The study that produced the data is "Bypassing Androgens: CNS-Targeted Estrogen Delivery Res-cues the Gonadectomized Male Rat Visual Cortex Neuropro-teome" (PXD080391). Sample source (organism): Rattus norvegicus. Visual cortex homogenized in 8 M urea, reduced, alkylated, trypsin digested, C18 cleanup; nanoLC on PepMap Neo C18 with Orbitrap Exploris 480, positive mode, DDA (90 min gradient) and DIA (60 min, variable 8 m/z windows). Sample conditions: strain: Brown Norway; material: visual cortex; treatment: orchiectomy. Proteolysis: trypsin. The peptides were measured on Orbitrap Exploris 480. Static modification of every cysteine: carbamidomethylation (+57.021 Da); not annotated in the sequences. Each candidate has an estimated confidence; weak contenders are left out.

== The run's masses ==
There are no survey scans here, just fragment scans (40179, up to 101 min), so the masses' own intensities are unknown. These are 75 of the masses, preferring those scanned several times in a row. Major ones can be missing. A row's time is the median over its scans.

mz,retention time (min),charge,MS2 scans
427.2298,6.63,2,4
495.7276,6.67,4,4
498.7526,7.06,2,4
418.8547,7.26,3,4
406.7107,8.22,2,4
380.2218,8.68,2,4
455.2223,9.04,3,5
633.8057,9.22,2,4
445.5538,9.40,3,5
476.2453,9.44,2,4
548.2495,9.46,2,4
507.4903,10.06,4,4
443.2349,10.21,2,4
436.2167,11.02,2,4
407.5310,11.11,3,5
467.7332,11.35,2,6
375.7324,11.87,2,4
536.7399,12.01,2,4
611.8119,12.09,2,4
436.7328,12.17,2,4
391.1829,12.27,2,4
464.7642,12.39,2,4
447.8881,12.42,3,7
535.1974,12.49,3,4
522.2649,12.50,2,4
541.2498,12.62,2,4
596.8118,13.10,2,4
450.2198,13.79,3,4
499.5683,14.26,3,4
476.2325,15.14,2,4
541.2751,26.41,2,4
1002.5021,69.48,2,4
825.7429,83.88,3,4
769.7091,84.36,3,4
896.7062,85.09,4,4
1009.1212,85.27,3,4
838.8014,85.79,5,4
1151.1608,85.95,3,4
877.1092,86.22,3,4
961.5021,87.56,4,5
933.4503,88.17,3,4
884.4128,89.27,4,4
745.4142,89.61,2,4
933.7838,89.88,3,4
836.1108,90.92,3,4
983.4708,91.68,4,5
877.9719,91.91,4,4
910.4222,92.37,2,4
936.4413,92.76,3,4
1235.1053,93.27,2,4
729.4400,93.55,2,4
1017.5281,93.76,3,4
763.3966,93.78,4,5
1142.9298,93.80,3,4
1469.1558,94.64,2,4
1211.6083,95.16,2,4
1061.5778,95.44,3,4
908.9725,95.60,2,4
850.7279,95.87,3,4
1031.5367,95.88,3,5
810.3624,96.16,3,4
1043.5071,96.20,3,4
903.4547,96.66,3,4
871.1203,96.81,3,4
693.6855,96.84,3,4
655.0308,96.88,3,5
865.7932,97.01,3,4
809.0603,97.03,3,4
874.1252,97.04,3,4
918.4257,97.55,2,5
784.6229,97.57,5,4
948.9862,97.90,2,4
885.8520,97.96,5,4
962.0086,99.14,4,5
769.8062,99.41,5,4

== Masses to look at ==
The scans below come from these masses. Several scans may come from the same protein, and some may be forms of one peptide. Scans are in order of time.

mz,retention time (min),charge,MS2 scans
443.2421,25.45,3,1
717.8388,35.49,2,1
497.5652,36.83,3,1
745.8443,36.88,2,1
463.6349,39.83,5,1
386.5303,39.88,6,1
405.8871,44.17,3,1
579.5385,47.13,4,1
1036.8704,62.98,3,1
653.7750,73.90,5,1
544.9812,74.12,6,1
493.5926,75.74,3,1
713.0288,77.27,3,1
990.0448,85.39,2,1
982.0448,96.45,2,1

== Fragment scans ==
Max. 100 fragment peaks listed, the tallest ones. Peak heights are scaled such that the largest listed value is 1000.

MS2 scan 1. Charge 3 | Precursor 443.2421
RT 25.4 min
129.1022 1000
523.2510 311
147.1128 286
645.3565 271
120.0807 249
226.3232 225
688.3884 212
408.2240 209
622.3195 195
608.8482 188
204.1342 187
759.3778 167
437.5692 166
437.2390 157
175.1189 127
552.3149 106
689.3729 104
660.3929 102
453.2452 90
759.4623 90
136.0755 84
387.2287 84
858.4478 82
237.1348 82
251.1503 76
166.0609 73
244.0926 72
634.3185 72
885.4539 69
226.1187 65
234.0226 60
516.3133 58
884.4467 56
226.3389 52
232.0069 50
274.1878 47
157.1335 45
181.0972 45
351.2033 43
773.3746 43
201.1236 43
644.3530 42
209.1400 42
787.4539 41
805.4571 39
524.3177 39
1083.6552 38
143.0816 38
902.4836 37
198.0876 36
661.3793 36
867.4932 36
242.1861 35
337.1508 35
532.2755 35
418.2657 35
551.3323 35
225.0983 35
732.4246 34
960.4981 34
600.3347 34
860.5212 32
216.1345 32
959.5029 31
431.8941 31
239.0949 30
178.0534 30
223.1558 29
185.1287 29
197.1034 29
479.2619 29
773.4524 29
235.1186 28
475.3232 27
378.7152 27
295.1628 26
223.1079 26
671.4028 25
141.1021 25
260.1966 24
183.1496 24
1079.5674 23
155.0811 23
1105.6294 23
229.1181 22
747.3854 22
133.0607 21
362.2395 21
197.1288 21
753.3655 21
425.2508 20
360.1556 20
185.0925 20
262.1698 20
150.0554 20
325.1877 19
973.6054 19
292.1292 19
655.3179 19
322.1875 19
Match: QNKVVHVN(deam)GFGK
Confidence: high, 99%
Source protein: Dihydrolipoyl dehydrogenase, mitochondrial (Dld, Q6P6R2)
Explained peaks: immonium F at 120.0807, y1-18 at 129.1022, y1 at 147.1128, y2 at 204.1342, b2-18 at 225.0983, y3 at 351.2033, y4 at 408.2240, p-18^3 at 437.2390, p-17^3 at 437.5692, b4-17 at 453.2452, y9^2 at 479.2619, y5 at 523.2510, b5-18 at 551.3323, b5-17 at 552.3149, y11^2 at 600.3347, y6 at 622.3195, b6-18 at 688.3884, b6-17 at 689.3729, y7 at 759.3778, b7-18 at 787.4539, y8 at 858.4478, b8-18 at 902.4836, b9-18 at 959.5029, b9-17 at 960.4981

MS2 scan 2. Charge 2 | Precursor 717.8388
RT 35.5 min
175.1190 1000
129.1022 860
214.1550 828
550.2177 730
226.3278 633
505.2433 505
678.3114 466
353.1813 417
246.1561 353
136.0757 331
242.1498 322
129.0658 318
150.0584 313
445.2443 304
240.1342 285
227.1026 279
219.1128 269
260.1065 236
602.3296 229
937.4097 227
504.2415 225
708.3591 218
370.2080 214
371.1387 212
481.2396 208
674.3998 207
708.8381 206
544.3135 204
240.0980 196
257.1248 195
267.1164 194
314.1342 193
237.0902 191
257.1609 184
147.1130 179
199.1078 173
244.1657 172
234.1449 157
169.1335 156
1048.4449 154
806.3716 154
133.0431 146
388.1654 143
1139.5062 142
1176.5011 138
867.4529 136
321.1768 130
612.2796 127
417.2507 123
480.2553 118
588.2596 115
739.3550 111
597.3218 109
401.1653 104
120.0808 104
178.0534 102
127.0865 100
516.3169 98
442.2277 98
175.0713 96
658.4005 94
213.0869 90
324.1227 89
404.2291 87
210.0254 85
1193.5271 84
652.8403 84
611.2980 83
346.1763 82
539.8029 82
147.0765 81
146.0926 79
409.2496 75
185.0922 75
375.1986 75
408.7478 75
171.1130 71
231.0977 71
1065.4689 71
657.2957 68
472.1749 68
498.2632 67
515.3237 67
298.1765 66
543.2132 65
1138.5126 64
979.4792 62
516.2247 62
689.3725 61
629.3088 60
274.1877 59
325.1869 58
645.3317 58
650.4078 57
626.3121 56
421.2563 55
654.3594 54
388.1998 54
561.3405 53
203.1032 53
Match: QIQQMQKPESSM
Confidence: high, 99%
Source protein: Protein FAM81A (Fam81a, D4A7T8)
Explained peaks: y1 at 150.0584, a2 at 214.1550, y2 at 237.0902, b2 at 242.1498, internal-PES at 314.1342, y3 at 324.1227, b3-17 at 353.1813, b3 at 370.2080, internal-QQM at 388.1654, internal-MQK at 388.1998, internal-PESS at 401.1653, internal-KPES at 442.2277, b4-18 at 480.2553, b4-17 at 481.2396, b4 at 498.2632, internal-QQMQ at 516.2247, y5 at 550.2177, y10-18^2 at 588.2596, b5-18 at 611.2980, b5-17 at 612.2796, b5 at 629.3088, y6 at 678.3114, p-18^2 at 708.8381, b6-18 at 739.3550, y7 at 806.3716, b7-18 at 867.4529, y8 at 937.4097, y9-17 at 1048.4449, y9 at 1065.4689, y10-17 at 1176.5011, y10 at 1193.5271

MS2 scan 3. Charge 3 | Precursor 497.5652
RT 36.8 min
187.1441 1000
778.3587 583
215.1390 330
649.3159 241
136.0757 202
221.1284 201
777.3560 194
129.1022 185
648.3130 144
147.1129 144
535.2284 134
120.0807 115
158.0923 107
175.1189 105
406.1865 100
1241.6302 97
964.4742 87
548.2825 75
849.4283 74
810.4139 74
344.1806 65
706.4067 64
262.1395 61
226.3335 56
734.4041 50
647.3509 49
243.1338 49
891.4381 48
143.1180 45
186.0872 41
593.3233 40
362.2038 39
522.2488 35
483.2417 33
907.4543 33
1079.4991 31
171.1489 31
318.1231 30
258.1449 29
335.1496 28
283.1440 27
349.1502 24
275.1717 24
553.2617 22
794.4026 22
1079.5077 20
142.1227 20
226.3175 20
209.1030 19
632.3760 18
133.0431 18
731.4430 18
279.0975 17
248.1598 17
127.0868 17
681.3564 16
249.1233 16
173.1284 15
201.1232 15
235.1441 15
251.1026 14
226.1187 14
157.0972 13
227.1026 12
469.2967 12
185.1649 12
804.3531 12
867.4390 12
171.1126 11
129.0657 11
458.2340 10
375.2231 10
Match: TFYDGPEKNYEK
Confidence: high, 99%
Source protein: NADH dehydrogenase [ubiquinone] 1 beta subcomplex subunit 5, mitochondrial (Ndufb5, D4A565)
Explained peaks: immonium F at 120.0807, y1-18 at 129.1022, immonium Y at 136.0757, y1 at 147.1129, a2 at 221.1284, b2 at 249.1233, y2-18 at 258.1449, y4 at 553.2617, y5 at 681.3564, y7 at 907.4543, y8 at 964.4742, y9 at 1079.4991
Likely also present: TLEIEACR (2+, m/z 496.25): y1 at 175.1189, b2 at 215.1390, y2 at 335.1496, b3 at 344.1806, y3 at 406.1865, y4 at 535.2284, y5 at 648.3130, y6 at 777.3560

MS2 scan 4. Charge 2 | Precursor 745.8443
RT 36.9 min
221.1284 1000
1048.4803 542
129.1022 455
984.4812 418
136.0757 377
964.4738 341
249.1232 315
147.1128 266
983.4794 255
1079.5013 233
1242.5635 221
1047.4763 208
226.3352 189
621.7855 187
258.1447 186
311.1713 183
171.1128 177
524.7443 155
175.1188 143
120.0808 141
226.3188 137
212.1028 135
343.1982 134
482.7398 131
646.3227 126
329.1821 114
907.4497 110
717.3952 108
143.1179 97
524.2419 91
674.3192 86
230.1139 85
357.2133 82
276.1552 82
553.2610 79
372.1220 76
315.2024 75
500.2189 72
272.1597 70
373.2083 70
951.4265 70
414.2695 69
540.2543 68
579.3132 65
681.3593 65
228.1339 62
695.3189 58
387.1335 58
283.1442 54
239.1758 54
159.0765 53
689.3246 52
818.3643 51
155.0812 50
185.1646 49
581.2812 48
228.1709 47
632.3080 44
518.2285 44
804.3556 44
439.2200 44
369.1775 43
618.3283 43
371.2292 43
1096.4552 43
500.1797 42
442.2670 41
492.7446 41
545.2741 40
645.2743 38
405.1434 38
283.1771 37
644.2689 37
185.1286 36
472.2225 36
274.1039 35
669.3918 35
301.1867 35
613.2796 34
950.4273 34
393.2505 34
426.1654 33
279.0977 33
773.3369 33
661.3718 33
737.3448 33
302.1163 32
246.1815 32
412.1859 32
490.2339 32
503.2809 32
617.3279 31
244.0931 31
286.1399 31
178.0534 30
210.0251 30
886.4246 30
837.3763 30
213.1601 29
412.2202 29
Same neutral mass as scan 3, at another charge and at about the same time. The peaks in common include scan 3's b2, y1, y4, y5, y7, y8 and y9.
Match: TFYDGPEKNYEK
Confidence: high, 99%
Source protein: NADH dehydrogenase [ubiquinone] 1 beta subcomplex subunit 5, mitochondrial (Ndufb5, D4A565)
Explained peaks: immonium F at 120.0808, y1-18 at 129.1022, immonium Y at 136.0757, y1 at 147.1128, a2 at 221.1284, b2 at 249.1232, y2-18 at 258.1447, y2 at 276.1552, b3 at 412.1859, internal-GPEK at 412.2202, internal-FYD at 426.1654, y3 at 439.2200, y8^2 at 482.7398, b9-17^2 at 518.2285, y9^2 at 540.2543, y4 at 553.2610, y10^2 at 621.7855, internal-PEKNY at 632.3080, y5 at 681.3593, y11^2 at 695.3189, y7 at 907.4497, y8 at 964.4738, y9 at 1079.5013, y10 at 1242.5635
Likely also present: VASALPGM(ox)ENVQEK (2+, m/z 744.87): b2 at 171.1128, b4 at 329.1821, b5 at 442.2670, y4 at 503.2809, y5 at 617.3279, y8 at 950.4273, y9 at 1047.4763

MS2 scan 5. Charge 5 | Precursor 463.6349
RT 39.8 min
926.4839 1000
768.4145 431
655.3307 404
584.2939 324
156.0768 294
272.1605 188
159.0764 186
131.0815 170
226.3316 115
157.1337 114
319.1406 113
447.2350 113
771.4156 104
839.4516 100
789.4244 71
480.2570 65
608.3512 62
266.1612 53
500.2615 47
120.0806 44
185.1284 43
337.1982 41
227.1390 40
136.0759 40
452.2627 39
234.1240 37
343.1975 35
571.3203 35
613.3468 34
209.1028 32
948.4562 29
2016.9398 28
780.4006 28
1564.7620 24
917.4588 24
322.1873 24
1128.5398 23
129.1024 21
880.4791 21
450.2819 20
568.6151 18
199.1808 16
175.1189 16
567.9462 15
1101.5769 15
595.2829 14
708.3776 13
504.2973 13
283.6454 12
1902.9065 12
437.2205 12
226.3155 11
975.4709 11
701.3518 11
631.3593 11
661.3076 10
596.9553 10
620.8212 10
Match: ALLNNSHYYHLAHGKDFASR
Confidence: high, 99%
Source protein: Dihydrolipoyl dehydrogenase, mitochondrial (Dld, Q6P6R2)
Explained peaks: immonium F at 120.0806, immonium Y at 136.0759, a2 at 157.1337, y1 at 175.1189, b2 at 185.1284, y4 at 480.2570, y14^3 at 567.9462, y5 at 595.2829, y15^3 at 596.9553, y12^2 at 701.3518, y7 at 780.4006, y8 at 917.4588, y10 at 1101.5769, y13 at 1564.7620, y16 at 1902.9065, y17 at 2016.9398

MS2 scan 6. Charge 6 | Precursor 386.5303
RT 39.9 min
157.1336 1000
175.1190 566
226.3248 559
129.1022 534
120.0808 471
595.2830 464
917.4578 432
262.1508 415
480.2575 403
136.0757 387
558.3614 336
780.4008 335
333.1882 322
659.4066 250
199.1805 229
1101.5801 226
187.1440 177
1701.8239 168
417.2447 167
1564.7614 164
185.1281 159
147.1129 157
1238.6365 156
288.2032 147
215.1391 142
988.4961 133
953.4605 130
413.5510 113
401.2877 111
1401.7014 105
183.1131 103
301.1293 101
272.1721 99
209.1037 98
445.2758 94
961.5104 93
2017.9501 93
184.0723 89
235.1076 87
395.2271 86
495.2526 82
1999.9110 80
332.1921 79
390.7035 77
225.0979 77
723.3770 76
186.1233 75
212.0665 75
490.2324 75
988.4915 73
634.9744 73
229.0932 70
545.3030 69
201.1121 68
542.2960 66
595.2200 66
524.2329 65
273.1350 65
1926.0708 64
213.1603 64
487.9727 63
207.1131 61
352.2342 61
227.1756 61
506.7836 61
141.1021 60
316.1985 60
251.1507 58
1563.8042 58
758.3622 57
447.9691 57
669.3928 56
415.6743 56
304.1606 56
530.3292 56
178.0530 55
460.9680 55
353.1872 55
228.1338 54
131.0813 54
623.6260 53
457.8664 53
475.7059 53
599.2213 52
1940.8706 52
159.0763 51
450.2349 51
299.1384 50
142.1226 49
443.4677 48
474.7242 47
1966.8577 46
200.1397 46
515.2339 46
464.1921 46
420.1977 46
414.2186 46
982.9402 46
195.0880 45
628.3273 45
The same neutral mass as scan 5, at another charge and at about the same time. Recurring here: scan 5's b2, y1, y4, y5, y7, y8, y10 and y13.
Match: ALLNNSHYYHLAHGKDFASR
Confidence: high, 99%
Source protein: Dihydrolipoyl dehydrogenase, mitochondrial (Dld, Q6P6R2)
Explained peaks: immonium F at 120.0808, internal-AS-28 at 131.0813, immonium Y at 136.0757, a2 at 157.1336, internal-AS at 159.0763, y1 at 175.1190, b2 at 185.1281, internal-GK at 186.1233, internal-HG at 195.0880, internal-LL-28 at 199.1805, internal-LN-28 at 200.1397, internal-AH at 209.1037, internal-SH at 225.0979, internal-LL at 227.1756, internal-LN at 228.1338, internal-NN at 229.0932, internal-HL at 251.1507, y2 at 262.1508, internal-HY-28 at 273.1350, internal-HY at 301.1293, y3 at 333.1882, y6-18^2 at 353.1872, y7^2 at 390.7035, b4-17 at 395.2271, y11^3 at 413.5510, internal-HYY at 464.1921, y4 at 480.2575, y5 at 595.2830, y16^3 at 634.9744, y6 at 723.3770, y7 at 780.4008, y8 at 917.4578, y9 at 988.4961, y10 at 1101.5801, y11 at 1238.6365, y12 at 1401.7014, y13 at 1564.7614, y14 at 1701.8239, y17-17 at 1999.9110

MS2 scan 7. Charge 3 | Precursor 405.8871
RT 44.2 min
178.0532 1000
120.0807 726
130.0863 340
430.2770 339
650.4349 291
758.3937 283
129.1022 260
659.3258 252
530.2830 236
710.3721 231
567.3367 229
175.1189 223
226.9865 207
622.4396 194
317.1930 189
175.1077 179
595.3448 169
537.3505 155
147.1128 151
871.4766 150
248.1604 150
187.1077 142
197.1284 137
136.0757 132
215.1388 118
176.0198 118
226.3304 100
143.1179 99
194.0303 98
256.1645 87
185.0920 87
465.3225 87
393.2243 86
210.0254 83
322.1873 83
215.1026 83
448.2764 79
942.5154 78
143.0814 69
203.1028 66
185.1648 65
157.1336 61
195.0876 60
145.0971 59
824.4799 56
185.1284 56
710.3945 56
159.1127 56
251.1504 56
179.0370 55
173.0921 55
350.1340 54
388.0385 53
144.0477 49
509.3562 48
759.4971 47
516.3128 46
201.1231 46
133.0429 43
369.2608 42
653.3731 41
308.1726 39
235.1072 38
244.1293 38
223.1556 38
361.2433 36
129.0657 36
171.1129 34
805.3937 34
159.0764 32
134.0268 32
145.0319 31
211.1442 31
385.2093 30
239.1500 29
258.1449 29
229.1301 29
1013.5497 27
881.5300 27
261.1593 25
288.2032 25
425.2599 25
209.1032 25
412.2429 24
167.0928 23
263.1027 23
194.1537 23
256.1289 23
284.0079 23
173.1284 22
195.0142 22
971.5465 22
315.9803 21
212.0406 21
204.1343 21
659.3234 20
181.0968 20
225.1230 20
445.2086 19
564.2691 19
Match: TTAALVEHAFR
Confidence: high, 99%
Source protein: Protein FAM81A (Fam81a, D4A7T8)
Explained peaks: immonium F at 120.0807, a2 at 175.1077, y1 at 175.1189, b2-18 at 185.0920, b2 at 203.1028, internal-TAA at 244.1293, b3-18 at 256.1289, internal-AAL at 256.1645, y2 at 322.1873, y3 at 393.2243, y4 at 530.2830, y5 at 659.3258, y6 at 758.3937, y7 at 871.4766, y8 at 942.5154, y9 at 1013.5497
Likely also present: VRLPALHIAAR (3+, m/z 406.26): y3 at 317.1930, b3 at 369.2608, y4 at 430.2770, b5 at 537.3505, y5 at 567.3367, b6 at 650.4349

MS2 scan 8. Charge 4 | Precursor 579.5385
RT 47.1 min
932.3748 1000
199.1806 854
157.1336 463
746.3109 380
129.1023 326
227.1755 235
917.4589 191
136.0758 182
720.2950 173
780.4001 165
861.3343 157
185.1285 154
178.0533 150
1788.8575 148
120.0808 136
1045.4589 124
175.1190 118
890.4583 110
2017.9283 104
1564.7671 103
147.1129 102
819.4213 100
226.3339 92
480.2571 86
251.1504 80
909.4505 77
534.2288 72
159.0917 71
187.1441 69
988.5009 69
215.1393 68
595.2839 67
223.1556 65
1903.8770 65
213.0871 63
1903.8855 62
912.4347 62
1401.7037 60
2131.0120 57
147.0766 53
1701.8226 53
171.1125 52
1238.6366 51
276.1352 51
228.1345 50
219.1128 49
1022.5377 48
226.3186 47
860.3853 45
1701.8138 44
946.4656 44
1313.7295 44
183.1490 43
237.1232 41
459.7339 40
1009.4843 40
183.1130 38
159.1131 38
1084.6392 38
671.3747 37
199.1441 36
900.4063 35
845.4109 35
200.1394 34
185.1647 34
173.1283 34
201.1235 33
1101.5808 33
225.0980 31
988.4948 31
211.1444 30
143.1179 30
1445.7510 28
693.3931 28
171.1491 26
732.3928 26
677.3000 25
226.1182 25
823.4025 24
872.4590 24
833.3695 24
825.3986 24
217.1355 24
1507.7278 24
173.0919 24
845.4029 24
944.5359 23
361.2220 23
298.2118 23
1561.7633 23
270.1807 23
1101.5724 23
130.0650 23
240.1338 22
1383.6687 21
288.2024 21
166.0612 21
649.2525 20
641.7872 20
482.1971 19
Against scan 6, this peptide measures about 0.99 Da heavier. Recurring here: scan 6's y7, y8, y9, y10, y11, y12, y13 and y14.
Match: ALLNN(deam)SHYYHLAHGKDFASR
Confidence: low, 60%
Competing matches: ALLN(deam)NSHYYHLAHGKDFASR - low, 40%
Positional isomers that this scan does not fully resolve.
Source protein: Dihydrolipoyl dehydrogenase, mitochondrial (Dld, Q6P6R2)
Explained peaks for the leading candidate: immonium F at 120.0808, immonium Y at 136.0758, a2 at 157.1336, y1 at 175.1190, b2 at 185.1285, b3 at 298.2118, y4 at 480.2571, y5 at 595.2839, y7 at 780.4001, y8 at 917.4589, y9 at 988.4948, y10 at 1101.5808, y11 at 1238.6366, y12 at 1401.7037, y13 at 1564.7671, y14 at 1701.8226, y15 at 1788.8575, y16 at 1903.8855, y17 at 2017.9283, y18 at 2131.0120

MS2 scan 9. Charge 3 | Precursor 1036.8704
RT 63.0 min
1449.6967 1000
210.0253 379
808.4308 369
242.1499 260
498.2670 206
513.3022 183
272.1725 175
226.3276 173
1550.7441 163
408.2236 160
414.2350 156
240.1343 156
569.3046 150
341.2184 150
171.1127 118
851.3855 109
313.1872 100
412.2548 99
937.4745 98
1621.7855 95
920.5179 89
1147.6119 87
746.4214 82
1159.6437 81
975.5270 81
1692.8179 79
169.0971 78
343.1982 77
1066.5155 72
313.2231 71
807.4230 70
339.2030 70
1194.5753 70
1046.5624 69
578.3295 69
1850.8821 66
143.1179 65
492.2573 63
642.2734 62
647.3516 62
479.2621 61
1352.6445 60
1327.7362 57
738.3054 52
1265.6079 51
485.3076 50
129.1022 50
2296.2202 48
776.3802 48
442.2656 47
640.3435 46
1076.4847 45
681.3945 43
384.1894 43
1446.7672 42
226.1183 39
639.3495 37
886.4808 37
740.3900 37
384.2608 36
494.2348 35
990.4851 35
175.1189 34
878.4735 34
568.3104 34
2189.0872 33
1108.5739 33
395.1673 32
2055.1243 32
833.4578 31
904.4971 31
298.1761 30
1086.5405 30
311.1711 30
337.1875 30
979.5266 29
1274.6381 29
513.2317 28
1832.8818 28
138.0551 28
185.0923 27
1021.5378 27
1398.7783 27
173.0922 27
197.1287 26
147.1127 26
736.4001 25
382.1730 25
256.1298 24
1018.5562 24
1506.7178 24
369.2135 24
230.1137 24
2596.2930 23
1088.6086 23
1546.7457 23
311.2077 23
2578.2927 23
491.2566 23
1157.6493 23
Match: AVAVATPAPAAPAAVSAAATPSAQEEPAAAPEPR
Confidence: high, 99%
Source protein: Serine and arginine repetitive matrix 1 (Srrm1, F7FND9)
Explained peaks: a2 at 143.1179, internal-PA at 169.0971, b2 at 171.1127, internal-AT at 173.0922, y1 at 175.1189, internal-PS at 185.0923, internal-SAA at 230.1137, internal-APA at 240.1343, b3 at 242.1499, internal-PSA at 256.1298, y2 at 272.1725, internal-APAA at 311.1711, a4 at 313.2231, internal-PAPA at 337.1875, internal-PAAV at 339.2030, b4 at 341.2184, internal-AVAT at 343.1982, internal-VATP at 369.2135, y3-17 at 384.1894, a5 at 384.2608, internal-PAPAA at 408.2236, b5 at 412.2548, internal-PAAPAA at 479.2621, a6 at 485.3076, y4 at 498.2670, internal-PSAQE at 513.2317, b6 at 513.3022, y5 at 569.3046, y6 at 640.3435, internal-PSAQEE at 642.2734, b8 at 681.3945, y8 at 808.4308, b11 at 920.5179, y9 at 937.4745, y10 at 1066.5155, y23-17^2 at 1086.5405, b13 at 1088.6086, b14 at 1159.6437, y11 at 1194.5753, y12 at 1265.6079, b16-18 at 1327.7362, y13 at 1352.6445, b17-18 at 1398.7783, y14 at 1449.6967, y15 at 1550.7441, y16 at 1621.7855, y17 at 1692.8179, y19-18 at 1832.8818, y19 at 1850.8821, y23 at 2189.0872, y28-18 at 2578.2927, y28 at 2596.2930

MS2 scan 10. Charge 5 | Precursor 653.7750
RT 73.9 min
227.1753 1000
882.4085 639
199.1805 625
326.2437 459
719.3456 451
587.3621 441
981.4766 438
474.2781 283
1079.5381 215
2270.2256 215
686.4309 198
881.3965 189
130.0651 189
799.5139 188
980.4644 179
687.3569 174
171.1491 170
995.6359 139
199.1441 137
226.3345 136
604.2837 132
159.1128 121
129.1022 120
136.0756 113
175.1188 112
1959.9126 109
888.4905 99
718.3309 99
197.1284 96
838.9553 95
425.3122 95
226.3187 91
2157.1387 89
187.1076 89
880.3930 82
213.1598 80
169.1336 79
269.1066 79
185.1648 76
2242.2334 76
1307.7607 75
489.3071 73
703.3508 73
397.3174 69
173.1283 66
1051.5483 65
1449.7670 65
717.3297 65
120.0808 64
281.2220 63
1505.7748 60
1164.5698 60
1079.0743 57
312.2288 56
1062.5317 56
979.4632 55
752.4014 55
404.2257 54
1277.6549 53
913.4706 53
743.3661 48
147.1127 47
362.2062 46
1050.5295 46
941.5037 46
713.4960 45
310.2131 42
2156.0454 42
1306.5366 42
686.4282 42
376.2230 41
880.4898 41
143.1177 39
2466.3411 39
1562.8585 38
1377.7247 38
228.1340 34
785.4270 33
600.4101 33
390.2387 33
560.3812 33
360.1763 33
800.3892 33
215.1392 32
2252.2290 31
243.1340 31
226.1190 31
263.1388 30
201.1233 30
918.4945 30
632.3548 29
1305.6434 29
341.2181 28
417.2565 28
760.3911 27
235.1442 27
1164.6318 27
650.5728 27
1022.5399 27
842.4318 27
Match: IEASRNELHNLLDKPQLQGIPVLVLGNKR
Confidence: high, 99%
Source protein: ADP-ribosylation factor-like protein 8B (Arl8b, Q66HA6)
Explained peaks: y1 at 175.1188, a2 at 215.1392, b2 at 243.1340, internal-IPV at 310.2131, internal-VLV at 312.2288, internal-LVL at 326.2437, internal-NLL at 341.2181, y3 at 417.2565, internal-VLVL at 425.3122, y4 at 474.2781, y5 at 587.3621, y6 at 686.4309, b12-17^2 at 687.3569, y7 at 799.5139, b7 at 800.3892, b8 at 913.4706, y9 at 995.6359, a9 at 1022.5399, b9 at 1050.5295, b19^2 at 1079.0743, b10 at 1164.5698, b11 at 1277.6549, b13 at 1505.7748, b19 at 2157.1387, a20 at 2242.2334, b20-18 at 2252.2290, b20 at 2270.2256, b22 at 2466.3411
Likely also present: SVVNLADVIYKEQLNTR (3+, m/z 654.69): b2 at 187.1076, y6 at 760.3911, y7 at 888.4905, y8 at 1051.5483, y9 at 1164.6318, y12 at 1449.7670, y13 at 1562.8585

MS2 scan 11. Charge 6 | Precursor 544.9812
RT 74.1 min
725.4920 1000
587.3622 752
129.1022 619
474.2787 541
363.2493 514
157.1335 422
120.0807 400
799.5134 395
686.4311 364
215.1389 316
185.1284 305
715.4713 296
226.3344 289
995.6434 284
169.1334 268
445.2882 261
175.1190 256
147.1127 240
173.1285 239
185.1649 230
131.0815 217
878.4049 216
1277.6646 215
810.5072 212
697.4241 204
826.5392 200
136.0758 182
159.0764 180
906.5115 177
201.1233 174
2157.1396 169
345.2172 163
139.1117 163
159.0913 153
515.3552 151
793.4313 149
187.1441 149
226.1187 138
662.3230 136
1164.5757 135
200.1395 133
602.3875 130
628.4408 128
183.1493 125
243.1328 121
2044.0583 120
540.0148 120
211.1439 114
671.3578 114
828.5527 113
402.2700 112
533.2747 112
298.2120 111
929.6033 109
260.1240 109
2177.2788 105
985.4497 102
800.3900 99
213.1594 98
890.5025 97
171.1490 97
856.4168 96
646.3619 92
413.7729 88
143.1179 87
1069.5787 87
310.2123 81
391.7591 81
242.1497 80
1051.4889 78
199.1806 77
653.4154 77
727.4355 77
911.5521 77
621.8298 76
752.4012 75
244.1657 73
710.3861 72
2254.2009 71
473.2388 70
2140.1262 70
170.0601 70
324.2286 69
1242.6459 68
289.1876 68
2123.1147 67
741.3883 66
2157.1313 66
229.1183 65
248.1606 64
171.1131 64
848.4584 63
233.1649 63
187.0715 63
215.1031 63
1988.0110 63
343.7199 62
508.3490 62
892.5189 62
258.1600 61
The same neutral mass as scan 10, in a different charge state and at about the same time. Recurring here: scan 10's b11, b19, y1, y4, y5, y6, y7 and y9.
Match: IEASRNELHNLLDKPQLQGIPVLVLGNKR
Confidence: fairly high, 90%
Source protein: ADP-ribosylation factor-like protein 8B (Arl8b, Q66HA6)
Explained peaks: y1 at 175.1190, a2 at 215.1389, b2 at 243.1328, internal-IPV at 310.2123, y6^2 at 343.7199, y4 at 474.2787, y5 at 587.3622, y6 at 686.4311, y7 at 799.5134, b7 at 800.3900, y9 at 995.6434, b10 at 1164.5757, b11 at 1277.6646, b19-17 at 2140.1262, b19 at 2157.1396

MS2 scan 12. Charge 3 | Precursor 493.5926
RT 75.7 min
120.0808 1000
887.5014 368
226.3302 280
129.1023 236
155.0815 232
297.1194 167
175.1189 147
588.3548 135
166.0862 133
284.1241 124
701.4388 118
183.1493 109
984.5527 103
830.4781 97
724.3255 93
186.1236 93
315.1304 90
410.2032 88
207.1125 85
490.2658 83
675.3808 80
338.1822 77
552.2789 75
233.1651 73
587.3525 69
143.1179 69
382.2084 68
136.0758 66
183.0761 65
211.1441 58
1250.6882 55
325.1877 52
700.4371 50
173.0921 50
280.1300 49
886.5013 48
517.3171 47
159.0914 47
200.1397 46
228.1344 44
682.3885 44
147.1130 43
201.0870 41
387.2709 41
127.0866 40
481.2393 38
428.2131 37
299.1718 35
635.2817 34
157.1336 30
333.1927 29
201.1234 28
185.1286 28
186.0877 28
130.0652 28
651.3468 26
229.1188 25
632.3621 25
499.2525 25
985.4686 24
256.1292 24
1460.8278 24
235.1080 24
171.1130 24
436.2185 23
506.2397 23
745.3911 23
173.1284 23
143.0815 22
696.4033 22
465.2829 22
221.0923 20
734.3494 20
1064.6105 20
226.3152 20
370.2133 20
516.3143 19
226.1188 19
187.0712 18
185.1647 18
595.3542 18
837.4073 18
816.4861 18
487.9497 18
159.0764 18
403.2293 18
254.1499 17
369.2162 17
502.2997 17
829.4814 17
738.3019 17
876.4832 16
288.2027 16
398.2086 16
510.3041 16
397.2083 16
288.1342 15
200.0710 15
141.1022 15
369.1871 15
Match: EANLAASFGKPINF
Confidence: high, 99%
Source protein: Dihydrolipoyl dehydrogenase, mitochondrial (Dld, Q6P6R2)
Explained peaks: immonium F at 120.0808, y1 at 166.0862, a2 at 173.0921, b2-18 at 183.0761, b2 at 201.0870, y2 at 280.1300, b3-18 at 297.1194, internal-ANL at 299.1718, b3 at 315.1304, internal-PIN at 325.1877, internal-FGK at 333.1927, b4-18 at 410.2032, b4 at 428.2131, b5-18 at 481.2393, y4 at 490.2658, b5 at 499.2525, b6-18 at 552.2789, y6 at 675.3808

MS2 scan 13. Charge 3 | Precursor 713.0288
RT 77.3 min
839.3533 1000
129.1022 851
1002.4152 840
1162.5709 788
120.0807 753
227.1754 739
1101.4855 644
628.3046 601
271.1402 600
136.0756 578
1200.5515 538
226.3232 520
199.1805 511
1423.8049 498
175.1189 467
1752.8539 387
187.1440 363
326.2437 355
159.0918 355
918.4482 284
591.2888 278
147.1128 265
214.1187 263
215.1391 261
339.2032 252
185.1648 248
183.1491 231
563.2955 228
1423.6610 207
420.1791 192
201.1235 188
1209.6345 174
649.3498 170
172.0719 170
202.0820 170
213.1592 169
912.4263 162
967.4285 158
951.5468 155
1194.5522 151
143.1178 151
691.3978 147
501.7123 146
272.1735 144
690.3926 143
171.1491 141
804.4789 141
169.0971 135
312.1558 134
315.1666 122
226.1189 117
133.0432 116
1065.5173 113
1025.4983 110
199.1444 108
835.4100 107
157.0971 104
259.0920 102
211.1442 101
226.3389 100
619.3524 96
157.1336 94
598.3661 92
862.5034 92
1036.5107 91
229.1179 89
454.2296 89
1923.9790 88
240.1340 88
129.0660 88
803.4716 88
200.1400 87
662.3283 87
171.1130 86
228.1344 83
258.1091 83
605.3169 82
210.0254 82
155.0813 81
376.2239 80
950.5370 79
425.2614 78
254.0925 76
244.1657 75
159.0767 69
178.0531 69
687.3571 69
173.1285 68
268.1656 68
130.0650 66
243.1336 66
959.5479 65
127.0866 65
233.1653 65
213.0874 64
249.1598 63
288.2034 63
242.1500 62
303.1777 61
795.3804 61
Match: VNGLPIENHPFPGDVMFPR via the M+1 peak
Confidence: fairly high, 90%
Source protein: Neural cell adhesion molecule L1-like protein (Chl1, M0RC17)
Explained peaks: immonium F at 120.0807, y1 at 175.1189, b2 at 214.1187, b3 at 271.1402, y2 at 272.1735, y5 at 649.3498, y8 at 918.4482, y9 at 1065.5173, y10 at 1162.5709, y15 at 1752.8539

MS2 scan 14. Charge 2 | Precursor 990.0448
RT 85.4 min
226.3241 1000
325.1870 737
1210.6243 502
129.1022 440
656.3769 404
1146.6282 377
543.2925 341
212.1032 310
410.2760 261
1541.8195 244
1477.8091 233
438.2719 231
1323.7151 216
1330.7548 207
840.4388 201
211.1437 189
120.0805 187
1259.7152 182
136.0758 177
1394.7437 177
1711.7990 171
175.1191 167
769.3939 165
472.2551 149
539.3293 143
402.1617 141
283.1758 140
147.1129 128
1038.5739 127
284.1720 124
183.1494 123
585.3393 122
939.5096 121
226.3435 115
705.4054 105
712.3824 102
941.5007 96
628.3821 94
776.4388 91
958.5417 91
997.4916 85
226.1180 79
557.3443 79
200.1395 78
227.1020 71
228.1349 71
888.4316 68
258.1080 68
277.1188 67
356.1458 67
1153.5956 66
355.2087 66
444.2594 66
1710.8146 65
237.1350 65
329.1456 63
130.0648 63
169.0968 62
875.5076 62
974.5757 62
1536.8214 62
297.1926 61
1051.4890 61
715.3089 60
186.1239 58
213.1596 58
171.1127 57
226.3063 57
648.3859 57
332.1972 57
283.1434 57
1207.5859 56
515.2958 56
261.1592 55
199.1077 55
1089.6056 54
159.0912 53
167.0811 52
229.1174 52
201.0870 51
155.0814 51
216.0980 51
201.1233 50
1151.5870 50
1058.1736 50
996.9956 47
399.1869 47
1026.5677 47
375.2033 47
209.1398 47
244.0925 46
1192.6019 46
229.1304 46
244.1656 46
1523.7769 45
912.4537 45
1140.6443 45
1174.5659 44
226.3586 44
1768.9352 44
Match: IPNIFAIGDVVAGPM(ox)LAHK
Confidence: high, 99%
Source protein: Dihydrolipoyl dehydrogenase, mitochondrial (Dld, Q6P6R2)
Explained peaks: immonium F at 120.0805, y1-18 at 129.1022, y1 at 147.1129, a2 at 183.1494, b2 at 211.1437, internal-AGP at 226.1180, internal-VAG at 228.1349, y2 at 284.1720, a3 at 297.1926, b3 at 325.1870, internal-IFA at 332.1972, y3 at 355.2087, internal-NIF at 375.2033, a4 at 410.2760, b4 at 438.2719, internal-PNIF at 472.2551, internal-PNIFA at 543.2925, a5 at 557.3443, b5 at 585.3393, a6 at 628.3821, y6-64 at 648.3859, b6 at 656.3769, y7-64 at 705.4054, y6 at 712.3824, y7 at 769.3939, y8-64 at 776.4388, y8 at 840.4388, y9-64 at 875.5076, y9 at 939.5096, b9 at 941.5007, y10-64 at 974.5757, y10 at 1038.5739, y11-64 at 1089.6056, y12-64 at 1146.6282, y11 at 1153.5956, y12-18 at 1192.6019, y12 at 1210.6243, y13-64 at 1259.7152, y13 at 1323.7151, y14-64 at 1330.7548, y14 at 1394.7437, y15-64 at 1477.8091, y15 at 1541.8195, y17 at 1768.9352

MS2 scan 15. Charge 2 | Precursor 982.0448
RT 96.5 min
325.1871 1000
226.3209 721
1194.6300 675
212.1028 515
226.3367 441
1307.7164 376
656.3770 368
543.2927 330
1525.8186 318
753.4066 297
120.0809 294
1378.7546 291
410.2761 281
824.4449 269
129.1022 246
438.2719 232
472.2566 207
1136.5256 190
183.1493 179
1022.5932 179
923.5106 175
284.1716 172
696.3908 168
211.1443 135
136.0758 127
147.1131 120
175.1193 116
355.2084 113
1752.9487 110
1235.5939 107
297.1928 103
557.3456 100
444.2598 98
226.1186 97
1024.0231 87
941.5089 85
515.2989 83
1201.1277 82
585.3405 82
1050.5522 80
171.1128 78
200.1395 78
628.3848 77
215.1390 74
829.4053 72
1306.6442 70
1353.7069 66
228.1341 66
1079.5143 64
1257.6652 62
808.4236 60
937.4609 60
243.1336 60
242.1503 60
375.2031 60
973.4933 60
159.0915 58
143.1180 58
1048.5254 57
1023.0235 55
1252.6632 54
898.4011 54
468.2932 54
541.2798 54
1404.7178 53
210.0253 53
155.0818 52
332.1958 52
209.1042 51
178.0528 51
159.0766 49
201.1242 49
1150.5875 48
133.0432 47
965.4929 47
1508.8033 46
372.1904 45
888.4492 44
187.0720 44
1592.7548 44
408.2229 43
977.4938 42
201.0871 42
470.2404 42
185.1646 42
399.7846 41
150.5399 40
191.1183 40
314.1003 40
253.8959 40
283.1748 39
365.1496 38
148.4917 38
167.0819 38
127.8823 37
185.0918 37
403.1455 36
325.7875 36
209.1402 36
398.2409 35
Against scan 14, the neutral mass is about 16.00 Da lighter. The peaks in common include scan 14's b3, b4, b5, b6, b9, y1, y2 and y3. Shifted by that mass: that scan's y6 to 696.3908, y7 to 753.4066, y8 to 824.4449, y9 to 923.5106, y12 to 1194.6300.
Match: IPNIFAIGDVVAGPMLAHK
Confidence: high, 99%
Source protein: Dihydrolipoyl dehydrogenase, mitochondrial (Dld, Q6P6R2)
Explained peaks: immonium F at 120.0809, y1-18 at 129.1022, internal-IG-28 at 143.1180, y1 at 147.1131, internal-GP at 155.0818, internal-IG at 171.1128, a2 at 183.1493, internal-NI-28 at 200.1395, internal-AH at 209.1042, b2 at 211.1443, internal-PN at 212.1028, internal-AGP at 226.1186, internal-NI at 228.1341, internal-AIG at 242.1503, y2 at 284.1716, a3 at 297.1928, b3 at 325.1871, internal-IFA at 332.1958, y3 at 355.2084, internal-NIF at 375.2031, a4 at 410.2761, b4 at 438.2719, y4 at 468.2932, internal-PNIF at 472.2566, internal-PNIFA at 543.2927, a5 at 557.3456, b5 at 585.3405, a6 at 628.3848, b6 at 656.3770, y6 at 696.3908, y7 at 753.4066, y8 at 824.4449, y9 at 923.5106, b9 at 941.5089, y12 at 1194.6300, y13 at 1307.7164, y14 at 1378.7546, y15-17 at 1508.8033, y15 at 1525.8186, y17 at 1752.9487
Likely also present: GTGGVDTAAVGGVFDVSNADR (2+, m/z 982.97): b2 at 159.0766, y1 at 175.1193, b5 at 372.1904, b10 at 829.4053, y10 at 1079.5143, y12 at 1235.5939, y13 at 1306.6442

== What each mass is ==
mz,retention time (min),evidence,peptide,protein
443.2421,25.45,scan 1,QNKVVHVN(deam)GFGK,Dld
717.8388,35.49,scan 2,QIQQMQKPESSM,Fam81a
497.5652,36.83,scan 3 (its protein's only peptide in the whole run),TFYDGPEKNYEK,Ndufb5 (rests on one peptide)
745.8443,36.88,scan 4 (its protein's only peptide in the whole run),TFYDGPEKNYEK,Ndufb5 (rests on one peptide)
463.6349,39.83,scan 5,ALLNNSHYYHLAHGKDFASR,Dld
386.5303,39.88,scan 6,ALLNNSHYYHLAHGKDFASR,Dld
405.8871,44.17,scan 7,TTAALVEHAFR,Fam81a
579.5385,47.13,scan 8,ALLNN(deam)SHYYHLAHGKDFASR (site uncertain),Dld
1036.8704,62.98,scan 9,AVAVATPAPAAPAAVSAAATPSAQEEPAAAPEPR,Srrm1
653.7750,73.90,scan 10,IEASRNELHNLLDKPQLQGIPVLVLGNKR,Arl8b
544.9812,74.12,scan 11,IEASRNELHNLLDKPQLQGIPVLVLGNKR,Arl8b
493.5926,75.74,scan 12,EANLAASFGKPINF,Dld
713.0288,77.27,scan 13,VNGLPIENHPFPGDVMFPR via the M+1 peak,Chl1
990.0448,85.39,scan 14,IPNIFAIGDVVAGPM(ox)LAHK,Dld
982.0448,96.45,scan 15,IPNIFAIGDVVAGPMLAHK,Dld

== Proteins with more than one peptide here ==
- Scans 1, 5, 6, 8, 12, 14 and 15: 4 peptides of Dihydrolipoyl dehydrogenase, mitochondrial (Dld, Q6P6R2). These scans cover residues 90-109, 144-155, 347-365 and 496-509 of its 509 residues.
- Scans 2 and 7: 2 peptides of Protein FAM81A (Fam81a, D4A7T8). These scans cover residues 40-50 and 353-364 of its 364 residues.